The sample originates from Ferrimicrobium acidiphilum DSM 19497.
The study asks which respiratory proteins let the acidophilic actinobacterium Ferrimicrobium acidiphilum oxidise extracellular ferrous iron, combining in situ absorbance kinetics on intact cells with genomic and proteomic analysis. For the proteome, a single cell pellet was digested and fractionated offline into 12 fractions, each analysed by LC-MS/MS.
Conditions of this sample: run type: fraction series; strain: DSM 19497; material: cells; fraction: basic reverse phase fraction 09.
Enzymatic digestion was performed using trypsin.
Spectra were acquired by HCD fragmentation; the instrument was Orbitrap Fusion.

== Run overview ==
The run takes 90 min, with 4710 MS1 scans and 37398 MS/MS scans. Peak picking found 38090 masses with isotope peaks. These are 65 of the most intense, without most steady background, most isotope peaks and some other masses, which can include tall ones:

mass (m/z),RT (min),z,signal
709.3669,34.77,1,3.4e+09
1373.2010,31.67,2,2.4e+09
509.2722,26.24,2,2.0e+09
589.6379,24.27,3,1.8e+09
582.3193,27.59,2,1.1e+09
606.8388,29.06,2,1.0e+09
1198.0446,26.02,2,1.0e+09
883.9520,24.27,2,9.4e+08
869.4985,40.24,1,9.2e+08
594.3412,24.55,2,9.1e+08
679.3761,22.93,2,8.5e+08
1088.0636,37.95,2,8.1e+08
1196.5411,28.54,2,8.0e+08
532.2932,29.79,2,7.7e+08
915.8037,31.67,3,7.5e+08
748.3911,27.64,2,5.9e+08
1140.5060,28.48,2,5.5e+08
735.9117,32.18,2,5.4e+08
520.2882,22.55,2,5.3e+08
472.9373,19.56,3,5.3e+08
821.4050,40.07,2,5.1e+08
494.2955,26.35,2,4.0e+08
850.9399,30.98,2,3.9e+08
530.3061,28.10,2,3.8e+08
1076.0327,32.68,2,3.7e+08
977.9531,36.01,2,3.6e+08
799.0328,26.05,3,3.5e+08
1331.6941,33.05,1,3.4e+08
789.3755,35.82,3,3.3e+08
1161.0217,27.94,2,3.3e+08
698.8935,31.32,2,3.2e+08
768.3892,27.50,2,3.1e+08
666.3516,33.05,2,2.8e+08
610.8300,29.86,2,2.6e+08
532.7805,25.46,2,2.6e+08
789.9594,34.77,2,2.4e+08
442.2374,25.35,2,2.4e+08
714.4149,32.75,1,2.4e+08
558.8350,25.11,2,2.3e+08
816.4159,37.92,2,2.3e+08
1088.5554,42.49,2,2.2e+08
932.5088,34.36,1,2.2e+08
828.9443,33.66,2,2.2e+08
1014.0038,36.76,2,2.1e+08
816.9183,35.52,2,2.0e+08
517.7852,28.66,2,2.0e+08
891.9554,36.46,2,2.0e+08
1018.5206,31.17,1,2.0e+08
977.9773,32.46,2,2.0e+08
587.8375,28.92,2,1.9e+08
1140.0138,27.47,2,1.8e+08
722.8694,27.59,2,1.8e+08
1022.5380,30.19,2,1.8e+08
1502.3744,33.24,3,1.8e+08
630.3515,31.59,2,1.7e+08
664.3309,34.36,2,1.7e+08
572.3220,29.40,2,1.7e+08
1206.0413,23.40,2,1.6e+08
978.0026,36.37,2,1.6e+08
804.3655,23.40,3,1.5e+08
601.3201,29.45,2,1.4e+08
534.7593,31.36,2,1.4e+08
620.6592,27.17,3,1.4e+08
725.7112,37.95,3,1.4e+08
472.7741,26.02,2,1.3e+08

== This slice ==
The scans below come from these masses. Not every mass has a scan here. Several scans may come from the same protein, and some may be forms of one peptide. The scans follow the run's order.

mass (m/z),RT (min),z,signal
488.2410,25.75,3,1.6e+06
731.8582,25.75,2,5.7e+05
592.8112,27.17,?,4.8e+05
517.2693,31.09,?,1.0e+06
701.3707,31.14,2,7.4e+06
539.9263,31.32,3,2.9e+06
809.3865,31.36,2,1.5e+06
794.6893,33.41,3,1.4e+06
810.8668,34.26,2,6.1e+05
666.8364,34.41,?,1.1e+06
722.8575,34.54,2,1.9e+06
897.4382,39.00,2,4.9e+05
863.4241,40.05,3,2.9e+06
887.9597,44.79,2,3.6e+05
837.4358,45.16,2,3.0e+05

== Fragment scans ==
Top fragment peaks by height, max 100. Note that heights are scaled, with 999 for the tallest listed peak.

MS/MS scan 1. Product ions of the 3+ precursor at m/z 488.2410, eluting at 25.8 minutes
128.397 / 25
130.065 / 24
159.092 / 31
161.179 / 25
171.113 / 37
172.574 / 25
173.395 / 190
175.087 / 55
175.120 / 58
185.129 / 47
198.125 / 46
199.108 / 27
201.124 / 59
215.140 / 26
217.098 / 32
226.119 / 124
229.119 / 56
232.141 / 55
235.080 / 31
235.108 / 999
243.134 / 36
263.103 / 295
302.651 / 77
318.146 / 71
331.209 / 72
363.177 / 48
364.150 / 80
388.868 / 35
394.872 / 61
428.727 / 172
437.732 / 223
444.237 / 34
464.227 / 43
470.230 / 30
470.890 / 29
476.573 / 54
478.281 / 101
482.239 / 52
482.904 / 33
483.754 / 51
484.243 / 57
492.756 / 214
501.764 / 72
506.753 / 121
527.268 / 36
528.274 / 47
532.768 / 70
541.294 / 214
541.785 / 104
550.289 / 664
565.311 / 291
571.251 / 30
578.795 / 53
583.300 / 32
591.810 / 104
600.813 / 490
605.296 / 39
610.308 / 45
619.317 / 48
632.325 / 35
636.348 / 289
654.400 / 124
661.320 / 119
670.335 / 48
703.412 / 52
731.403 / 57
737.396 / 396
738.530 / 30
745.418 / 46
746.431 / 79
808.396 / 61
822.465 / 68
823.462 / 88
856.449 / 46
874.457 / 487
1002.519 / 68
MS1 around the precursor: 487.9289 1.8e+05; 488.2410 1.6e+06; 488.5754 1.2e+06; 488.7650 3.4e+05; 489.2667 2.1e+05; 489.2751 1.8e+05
Ranking:
- DFTPQHTASFVGR, 99%
Marked peaks: 175.120 y1; 232.141 y2; 331.209 y3; 478.281 y4; 565.311 y5; 636.348 y6; 737.396 y7; 874.457 y8; 437.732 y8 2+; 1002.519 y9; 501.764 y9 2+; 550.289 y10 2+; 600.813 y11 2+; 263.103 b2; 364.150 b3; 619.317 y6-NH3; 856.449 y8-H2O; 428.727 y8-H2O 2+; 492.756 y9-H2O 2+; 591.810 y11-H2O 2+; 571.251 b5-H2O; 235.108 a2; 482.239 precursor-H2O 3+; 171.113 int TP-CO; 198.125 int PQ-CO; 199.108 int TP; 226.119 int PQ; 363.177 int PQH; 464.227 int TPQH

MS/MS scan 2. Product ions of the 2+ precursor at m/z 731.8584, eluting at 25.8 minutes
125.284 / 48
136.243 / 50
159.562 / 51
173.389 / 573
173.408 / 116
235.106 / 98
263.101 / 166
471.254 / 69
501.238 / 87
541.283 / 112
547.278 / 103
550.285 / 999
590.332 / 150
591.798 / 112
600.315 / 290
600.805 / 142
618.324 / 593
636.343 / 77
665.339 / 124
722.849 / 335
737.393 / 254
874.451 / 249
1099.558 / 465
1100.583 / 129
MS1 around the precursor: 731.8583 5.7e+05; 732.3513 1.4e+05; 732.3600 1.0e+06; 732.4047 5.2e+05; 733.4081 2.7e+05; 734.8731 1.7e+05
Same neutral mass as scan 1, at another charge and at about the same time. Shared peaks include that scan's b2, y6, y7, y8, y10 2+ and y11 2+.
Ranking:
- DFTPQHTASFVGR, 90%
Marked peaks: 636.343 y6; 737.393 y7; 874.451 y8; 1099.558 y10; 550.285 y10 2+; 600.805 y11 2+; 263.101 b2; 541.283 y10-H2O 2+; 591.798 y11-H2O 2+; 665.339 y12-H2O 2+; 235.106 a2; 722.849 precursor-H2O 2+

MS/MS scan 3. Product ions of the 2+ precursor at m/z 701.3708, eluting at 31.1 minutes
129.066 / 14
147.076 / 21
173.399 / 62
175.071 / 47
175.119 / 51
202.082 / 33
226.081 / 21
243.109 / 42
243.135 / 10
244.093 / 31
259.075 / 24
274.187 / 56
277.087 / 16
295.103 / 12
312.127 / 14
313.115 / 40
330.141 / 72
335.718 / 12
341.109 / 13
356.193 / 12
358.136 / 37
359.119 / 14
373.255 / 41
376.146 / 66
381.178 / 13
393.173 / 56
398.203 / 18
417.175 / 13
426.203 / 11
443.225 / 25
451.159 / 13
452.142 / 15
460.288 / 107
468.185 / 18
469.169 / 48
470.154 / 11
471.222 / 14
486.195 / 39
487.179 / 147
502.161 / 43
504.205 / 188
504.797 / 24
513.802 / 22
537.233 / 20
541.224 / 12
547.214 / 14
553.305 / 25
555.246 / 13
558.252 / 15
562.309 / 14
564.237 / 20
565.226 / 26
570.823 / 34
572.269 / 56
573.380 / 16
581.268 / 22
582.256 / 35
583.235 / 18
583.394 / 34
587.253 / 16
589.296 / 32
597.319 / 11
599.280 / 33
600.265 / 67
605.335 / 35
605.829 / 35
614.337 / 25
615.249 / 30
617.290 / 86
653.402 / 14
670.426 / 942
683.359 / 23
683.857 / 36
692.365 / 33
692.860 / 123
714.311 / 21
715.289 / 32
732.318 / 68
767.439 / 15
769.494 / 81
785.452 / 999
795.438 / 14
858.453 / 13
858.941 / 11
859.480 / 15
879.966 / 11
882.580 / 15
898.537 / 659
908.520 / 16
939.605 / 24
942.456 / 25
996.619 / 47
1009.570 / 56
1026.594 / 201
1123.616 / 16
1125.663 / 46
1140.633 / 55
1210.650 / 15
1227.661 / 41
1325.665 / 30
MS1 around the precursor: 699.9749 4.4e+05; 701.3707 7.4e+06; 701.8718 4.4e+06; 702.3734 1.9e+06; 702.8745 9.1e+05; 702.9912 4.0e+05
Ranking:
- SSSNQIDPLSVVR, 99%
Marked peaks: 175.119 y1; 274.187 y2; 373.255 y3; 460.288 y4; 670.426 y6; 335.718 y6 2+; 785.452 y7; 898.537 y8; 1026.594 y9; 513.802 y9 2+; 1140.633 y10; 570.823 y10 2+; 1227.661 y11; 614.337 y11 2+; 175.071 b2; 376.146 b4; 504.205 b5; 617.290 b6; 732.318 b7; 942.456 b9; 653.402 y6-NH3; 767.439 y7-H2O; 1009.570 y9-NH3; 504.797 y9-H2O 2+; 1123.616 y10-NH3; 562.309 y10-NH3 2+; 1210.650 y11-NH3; 605.335 y11-H2O 2+; 605.829 y11-NH3 2+; 244.093 b3-H2O; 358.136 b4-H2O; 359.119 b4-NH3; 486.195 b5-H2O; 487.179 b5-NH3; 599.280 b6-H2O; 600.265 b6-NH3; 714.311 b7-H2O; 715.289 b7-NH3; 147.076 a2; 589.296 a6; 692.365 precursor-H2O 2+; 692.860 precursor-NH3 2+; 202.082 int SN; 243.109 int NQ; 330.141 int SNQ; 356.193 int NQI; 417.175 int SSNQ; 443.225 int SNQI; 471.222 int NQID

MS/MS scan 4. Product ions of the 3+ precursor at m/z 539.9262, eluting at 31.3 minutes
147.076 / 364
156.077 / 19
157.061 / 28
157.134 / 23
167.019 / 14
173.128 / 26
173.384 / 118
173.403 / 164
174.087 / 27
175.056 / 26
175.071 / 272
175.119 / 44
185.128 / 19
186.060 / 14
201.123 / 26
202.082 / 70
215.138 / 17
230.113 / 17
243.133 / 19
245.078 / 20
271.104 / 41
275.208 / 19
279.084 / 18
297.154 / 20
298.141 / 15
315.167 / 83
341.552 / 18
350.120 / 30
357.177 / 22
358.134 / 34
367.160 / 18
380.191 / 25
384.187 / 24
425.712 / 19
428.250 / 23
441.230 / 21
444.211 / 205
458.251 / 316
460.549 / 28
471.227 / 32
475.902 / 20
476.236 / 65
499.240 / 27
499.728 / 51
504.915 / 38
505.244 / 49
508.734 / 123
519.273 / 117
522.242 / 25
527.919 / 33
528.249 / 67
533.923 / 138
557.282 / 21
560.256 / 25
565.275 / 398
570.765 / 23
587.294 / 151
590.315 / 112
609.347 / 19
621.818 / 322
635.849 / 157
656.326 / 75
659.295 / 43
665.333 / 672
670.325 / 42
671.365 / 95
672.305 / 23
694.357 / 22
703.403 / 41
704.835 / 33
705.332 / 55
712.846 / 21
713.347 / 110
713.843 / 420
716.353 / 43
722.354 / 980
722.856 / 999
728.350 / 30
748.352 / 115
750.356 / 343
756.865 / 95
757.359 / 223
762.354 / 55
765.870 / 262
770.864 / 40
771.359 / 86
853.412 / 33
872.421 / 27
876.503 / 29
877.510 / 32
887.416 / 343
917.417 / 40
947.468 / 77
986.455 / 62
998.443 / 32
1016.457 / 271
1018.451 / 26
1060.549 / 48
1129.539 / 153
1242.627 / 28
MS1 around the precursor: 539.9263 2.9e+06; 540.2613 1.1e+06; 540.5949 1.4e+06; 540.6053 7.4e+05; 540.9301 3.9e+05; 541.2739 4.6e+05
Ranking:
- SSNSLLEHYEPWR, 99%
Marked peaks: 175.119 y1; 458.251 y3; 587.294 y4; 750.356 y5; 887.416 y6; 444.211 y6 2+; 1016.457 y7; 508.734 y7 2+; 1129.539 y8; 565.275 y8 2+; 1242.627 y9; 621.818 y9 2+; 665.333 y10 2+; 722.354 y11 2+; 765.870 y12 2+; 175.071 b2; 998.443 y7-H2O; 499.728 y7-H2O 2+; 656.326 y10-H2O 2+; 713.843 y11-NH3 2+; 756.865 y12-H2O 2+; 757.359 y12-NH3 2+; 157.061 b2-H2O; 271.104 b3-H2O; 358.134 b4-H2O; 713.347 b7-H2O; 147.076 a2; 533.923 precursor-H2O 3+; 173.128 int SL-CO; 174.087 int SN-CO; 201.123 int SL; 202.082 int SN; 215.138 int LE-CO; 243.133 int LE; 297.154 int NSL-H2O; 315.167 int NSL; 380.191 int LEH; 428.250 int NSLL; 722.856 y11 2+ M+1
Another precursor seems to contribute: M[+15.9949]MAPILDEIAEDKK, charge 3, m/z 540.61; its peaks: 275.208 y2; 279.084 b2; 350.120 b3; 519.273 y4; 560.256 b5; 590.315 y5; 703.403 y6; 947.468 y8; 1060.549 y9

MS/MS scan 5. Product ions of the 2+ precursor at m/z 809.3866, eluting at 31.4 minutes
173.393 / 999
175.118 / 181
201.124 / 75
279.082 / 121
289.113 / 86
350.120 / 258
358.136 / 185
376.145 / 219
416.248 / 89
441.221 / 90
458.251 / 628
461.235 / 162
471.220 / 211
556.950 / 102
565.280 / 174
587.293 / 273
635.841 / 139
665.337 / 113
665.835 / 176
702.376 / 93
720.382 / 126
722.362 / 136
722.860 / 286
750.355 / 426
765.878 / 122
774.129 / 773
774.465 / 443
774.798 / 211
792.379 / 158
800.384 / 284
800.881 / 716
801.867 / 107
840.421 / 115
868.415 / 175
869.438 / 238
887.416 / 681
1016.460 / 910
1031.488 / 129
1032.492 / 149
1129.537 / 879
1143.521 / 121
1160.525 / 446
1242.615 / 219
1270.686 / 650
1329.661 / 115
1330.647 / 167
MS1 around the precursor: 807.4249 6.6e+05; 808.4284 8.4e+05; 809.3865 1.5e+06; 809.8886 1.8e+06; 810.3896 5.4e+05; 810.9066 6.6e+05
The same neutral mass as scan 4, in a different charge state and at about the same time. Shared peaks include that scan's y6, y7, y8, y8 2+, y9, y10 2+, y11 2+ and y12 2+.
Ranking:
- SSNSLLEHYEPWR, 99%
Marked peaks: 175.118 y1; 458.251 y3; 587.293 y4; 750.355 y5; 887.416 y6; 1016.460 y7; 1129.537 y8; 565.280 y8 2+; 1242.615 y9; 1329.661 y10; 665.337 y10 2+; 722.362 y11 2+; 765.878 y12 2+; 289.113 b3; 376.145 b4; 868.415 b8; 1031.488 b9; 1160.525 b10; 441.221 y3-NH3; 358.136 b4-H2O; 471.220 b5-H2O; 840.421 a8; 800.384 precursor-H2O 2+; 800.881 precursor-NH3 2+; 201.124 int SL; 665.835 y10 2+ M+1; 1032.492 b9 M+1

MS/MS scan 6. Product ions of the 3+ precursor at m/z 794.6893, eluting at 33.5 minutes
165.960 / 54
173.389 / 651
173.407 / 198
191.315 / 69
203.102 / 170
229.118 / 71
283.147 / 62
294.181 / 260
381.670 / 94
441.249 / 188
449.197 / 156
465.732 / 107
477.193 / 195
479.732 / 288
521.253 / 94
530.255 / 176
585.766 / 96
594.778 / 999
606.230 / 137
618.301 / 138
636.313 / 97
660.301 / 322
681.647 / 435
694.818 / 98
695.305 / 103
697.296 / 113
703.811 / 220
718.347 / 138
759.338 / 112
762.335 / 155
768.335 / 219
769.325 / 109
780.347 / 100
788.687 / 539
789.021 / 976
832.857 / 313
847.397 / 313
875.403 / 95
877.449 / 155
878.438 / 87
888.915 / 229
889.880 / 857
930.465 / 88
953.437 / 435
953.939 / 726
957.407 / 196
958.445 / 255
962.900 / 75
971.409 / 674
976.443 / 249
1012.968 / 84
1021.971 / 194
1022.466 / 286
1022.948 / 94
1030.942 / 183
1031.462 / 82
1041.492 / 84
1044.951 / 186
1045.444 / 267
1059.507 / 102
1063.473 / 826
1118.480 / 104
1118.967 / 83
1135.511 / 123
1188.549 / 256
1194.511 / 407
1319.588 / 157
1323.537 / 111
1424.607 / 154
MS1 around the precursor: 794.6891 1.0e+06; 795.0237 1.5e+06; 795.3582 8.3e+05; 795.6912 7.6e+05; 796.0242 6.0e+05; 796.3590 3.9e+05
Ranking:
- C[+39.9949]PVHERPVTEMSEENYFFK, 70%
- other, 30%
Marked peaks: 294.181 y2; 441.249 y3; 718.347 y5; 847.397 y6; 976.443 y7; 1063.473 y8; 1194.511 y9; 1424.607 y11; 888.915 y14 2+; 953.437 y15 2+; 1021.971 y16 2+; 681.647 y16 3+; 477.193 b4; 606.230 b5; 762.335 b6; 381.670 b6 2+; 958.445 b8; 479.732 b8 2+; 1059.507 b9; 530.255 b9 2+; 1188.549 b10; 594.778 b10 2+; 1319.588 b11; 660.301 b11 2+; 703.811 b12 2+; 768.335 b13 2+; 832.857 b14 2+; 889.880 b15 2+; 971.409 b16 2+; 1044.951 b17 2+; 1118.480 b18 2+; 1012.968 y16-H2O 2+; 1041.492 b9-H2O; 521.253 b9-H2O 2+; 585.766 b10-H2O 2+; 694.818 b12-H2O 2+; 695.305 b12-NH3 2+; 759.338 b13-H2O 2+; 962.900 b16-NH3 2+; 449.197 a4; 930.465 a8; 788.687 precursor-H2O 3+; 789.021 precursor-NH3 3+; 953.939 y15 2+ M+1; 1022.466 y16 2+ M+1; 1045.444 b17 2+ M+1

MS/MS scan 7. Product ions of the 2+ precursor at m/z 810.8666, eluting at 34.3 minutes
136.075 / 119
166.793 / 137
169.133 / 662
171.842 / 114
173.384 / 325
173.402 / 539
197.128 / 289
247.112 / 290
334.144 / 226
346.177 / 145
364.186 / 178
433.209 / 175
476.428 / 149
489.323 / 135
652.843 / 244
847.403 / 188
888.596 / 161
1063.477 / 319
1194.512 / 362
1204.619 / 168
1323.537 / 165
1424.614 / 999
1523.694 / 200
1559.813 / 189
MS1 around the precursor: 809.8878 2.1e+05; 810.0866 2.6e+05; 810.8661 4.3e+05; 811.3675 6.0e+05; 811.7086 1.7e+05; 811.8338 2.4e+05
Ranking:
- PVTEMSEENYFFK, 99%
Marked peaks: 847.403 y6; 1063.477 y8; 1194.512 y9; 1323.537 y10; 1424.614 y11; 1523.694 y12; 197.128 b2; 169.133 a2; 136.075 imm(Y)

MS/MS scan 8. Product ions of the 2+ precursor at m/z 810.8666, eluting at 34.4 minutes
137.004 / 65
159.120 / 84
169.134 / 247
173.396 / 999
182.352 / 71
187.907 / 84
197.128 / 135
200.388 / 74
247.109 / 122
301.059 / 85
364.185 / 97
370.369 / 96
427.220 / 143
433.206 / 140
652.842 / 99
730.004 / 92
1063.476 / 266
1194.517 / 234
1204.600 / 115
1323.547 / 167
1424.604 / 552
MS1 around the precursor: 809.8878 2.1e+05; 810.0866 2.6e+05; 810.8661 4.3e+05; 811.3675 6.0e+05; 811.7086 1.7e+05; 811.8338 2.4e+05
The same precursor as scan 7 and at about the same time. Recurring here: that scan's b2, y8, y9, y10 and y11.
Ranking:
- PVTEMSEENYFFK, 90%
Marked peaks: 1063.476 y8; 1194.517 y9; 1323.547 y10; 1424.604 y11; 197.128 b2; 427.220 b4; 169.134 a2

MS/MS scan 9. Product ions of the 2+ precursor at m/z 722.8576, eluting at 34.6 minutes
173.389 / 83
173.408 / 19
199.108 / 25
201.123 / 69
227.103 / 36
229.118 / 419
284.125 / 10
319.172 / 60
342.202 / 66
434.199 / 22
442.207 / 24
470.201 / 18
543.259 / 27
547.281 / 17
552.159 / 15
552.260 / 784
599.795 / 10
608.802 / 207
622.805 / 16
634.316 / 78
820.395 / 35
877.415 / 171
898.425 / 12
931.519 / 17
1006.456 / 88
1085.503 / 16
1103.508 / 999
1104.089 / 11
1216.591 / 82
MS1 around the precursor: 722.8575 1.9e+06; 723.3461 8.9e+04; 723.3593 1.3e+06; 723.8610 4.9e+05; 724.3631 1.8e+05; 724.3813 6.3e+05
Ranking:
- VQ[+0.9840]IPEGWSLDGSR, 98%
Marked peaks: 319.172 y3; 434.199 y4; 547.281 y5; 634.316 y6; 820.395 y7; 877.415 y8; 1006.456 y9; 1103.508 y10; 552.260 y10 2+; 1216.591 y11; 608.802 y11 2+; 229.118 b2; 342.202 b3; 898.425 b8; 1085.503 y10-H2O; 543.259 y10-H2O 2+; 599.795 y11-H2O 2+; 201.123 a2; 199.108 int PE-CO; 227.103 int PE; 284.125 int PEG; 470.201 int PEGW

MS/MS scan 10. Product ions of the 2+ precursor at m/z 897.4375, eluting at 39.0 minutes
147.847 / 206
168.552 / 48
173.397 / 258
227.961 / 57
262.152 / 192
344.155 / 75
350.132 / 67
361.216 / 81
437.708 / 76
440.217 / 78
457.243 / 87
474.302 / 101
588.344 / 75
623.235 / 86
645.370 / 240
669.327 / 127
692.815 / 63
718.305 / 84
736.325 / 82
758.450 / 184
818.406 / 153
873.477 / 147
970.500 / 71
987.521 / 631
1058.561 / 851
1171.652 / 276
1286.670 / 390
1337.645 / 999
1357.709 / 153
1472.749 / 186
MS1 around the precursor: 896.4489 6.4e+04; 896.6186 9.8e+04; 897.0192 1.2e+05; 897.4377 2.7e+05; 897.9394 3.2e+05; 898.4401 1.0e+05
Ranking:
- ASYN[+0.9840]ADLANDLGNLVSR, 98%
Marked peaks: 262.152 y2; 361.216 y3; 474.302 y4; 588.344 y5; 645.370 y6; 758.450 y7; 873.477 y8; 987.521 y9; 1058.561 y10; 1171.652 y11; 1286.670 y12; 1357.709 y13; 1472.749 y14; 818.406 y15 2+; 623.235 b6; 736.325 b7; 970.500 y9-NH3; 718.305 b7-H2O

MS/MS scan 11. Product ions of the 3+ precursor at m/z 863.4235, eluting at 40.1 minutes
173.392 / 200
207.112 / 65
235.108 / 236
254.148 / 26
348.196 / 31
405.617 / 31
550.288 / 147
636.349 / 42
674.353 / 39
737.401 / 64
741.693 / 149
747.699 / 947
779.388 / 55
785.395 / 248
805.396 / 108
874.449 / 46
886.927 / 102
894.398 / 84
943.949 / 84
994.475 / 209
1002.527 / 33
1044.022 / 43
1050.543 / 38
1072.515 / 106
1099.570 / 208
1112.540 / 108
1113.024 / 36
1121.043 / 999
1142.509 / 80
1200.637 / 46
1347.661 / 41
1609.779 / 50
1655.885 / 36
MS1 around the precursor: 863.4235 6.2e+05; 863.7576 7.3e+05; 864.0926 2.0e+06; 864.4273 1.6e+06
Relative to scan 2, this peptide measures about 1125.55 Da heavier. Shared peaks include that scan's y6, y7, y8, y10 and y10 2+.
Ranking:
- YALPGVTNYFDFTPQHTASFVGR, 99%
Marked peaks: 636.349 y6; 737.401 y7; 874.449 y8; 1002.527 y9; 1099.570 y10; 550.288 y10 2+; 1347.661 y12; 674.353 y12 2+; 1609.779 y14; 805.396 y14 2+; 886.927 y15 2+; 943.949 y16 2+; 994.475 y17 2+; 1044.022 y18 2+; 1072.515 y19 2+; 1121.043 y20 2+; 747.699 y20 3+; 785.395 y21 3+; 235.108 b2; 348.196 b3; 1112.540 y20-NH3 2+; 207.112 a2

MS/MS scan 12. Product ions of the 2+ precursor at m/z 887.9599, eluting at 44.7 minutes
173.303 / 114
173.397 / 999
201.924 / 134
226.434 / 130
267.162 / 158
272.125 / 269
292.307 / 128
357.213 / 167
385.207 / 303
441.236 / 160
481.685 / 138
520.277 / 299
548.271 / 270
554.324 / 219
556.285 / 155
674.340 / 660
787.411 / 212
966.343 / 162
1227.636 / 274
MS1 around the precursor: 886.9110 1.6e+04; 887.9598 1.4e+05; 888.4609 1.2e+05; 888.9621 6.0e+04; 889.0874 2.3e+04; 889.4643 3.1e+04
Ranking:
- GVDLYPTLELPVGETAT, 90%
Marked peaks: 674.340 y7; 787.411 y8; 1227.636 y12; 272.125 b3; 385.207 b4; 548.271 b5; 357.213 a4; 520.277 a5; 441.236 int PTLE

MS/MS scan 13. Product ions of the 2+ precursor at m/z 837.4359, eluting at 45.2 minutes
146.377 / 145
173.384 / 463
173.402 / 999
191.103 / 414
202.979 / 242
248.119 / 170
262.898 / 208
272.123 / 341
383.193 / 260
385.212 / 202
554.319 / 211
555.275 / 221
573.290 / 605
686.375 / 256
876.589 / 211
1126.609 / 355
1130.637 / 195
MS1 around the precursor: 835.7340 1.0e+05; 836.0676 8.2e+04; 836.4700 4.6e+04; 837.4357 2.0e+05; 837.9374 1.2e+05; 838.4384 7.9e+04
Against scan 12, this peptide measures about 101.05 Da lighter. Recurring here: that scan's b3 and b4. Moved by the same mass: scan 12's y7 to 573.290 (y6 here), y8 to 686.375 (y7 here), y12 to 1126.609 (y11 here).
Ranking:
- GVDLYPTLELPVGETA, 90%
Marked peaks: 191.103 y2; 573.290 y6; 686.375 y7; 1126.609 y11; 272.123 b3; 385.212 b4; 555.275 y6-H2O; 383.193 int PVGE; 554.319 int PTLEL

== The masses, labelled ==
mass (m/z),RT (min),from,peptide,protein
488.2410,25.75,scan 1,DFTPQHTASFVGR,ctaC1
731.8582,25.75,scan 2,DFTPQHTASFVGR,ctaC1
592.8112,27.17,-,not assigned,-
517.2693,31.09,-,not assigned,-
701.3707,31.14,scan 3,SSSNQIDPLSVVR,metG
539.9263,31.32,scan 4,SSNSLLEHYEPWR,metG
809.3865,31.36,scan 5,SSNSLLEHYEPWR,metG
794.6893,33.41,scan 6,C[+39.9949]PVHERPVTEMSEENYFFK (uncertain),"metG, if the peptide is right"
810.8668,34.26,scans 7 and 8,PVTEMSEENYFFK,metG
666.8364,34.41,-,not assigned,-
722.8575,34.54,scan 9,VQ[+0.9840]IPEGWSLDGSR,Putative pterin-4-alpha-carbinolamine dehydratase (A0A0D8FVU6)
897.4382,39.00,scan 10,ASYN[+0.9840]ADLANDLGNLVSR,metG
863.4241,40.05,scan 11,YALPGVTNYFDFTPQHTASFVGR,ctaC1
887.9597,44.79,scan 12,GVDLYPTLELPVGETAT,ctaC1
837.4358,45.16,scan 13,GVDLYPTLELPVGETA,ctaC1

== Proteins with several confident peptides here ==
- Scans 1, 2, 11, 12 and 13: 4 peptides of Cytochrome c oxidase subunit 2 (ctaC1, A0A0D8FYN9). These scans cover residues 164-180 and 202-224 of its 258 residues.
- Scans 3, 4, 5, 7, 8 and 10: 4 peptides of Methionine--tRNA ligase (metG, A0A0D8FYT4). These scans cover residues 150-162, 299-311, 341-357 and 412-424 of its 498 residues. Scan 6 may belong here too.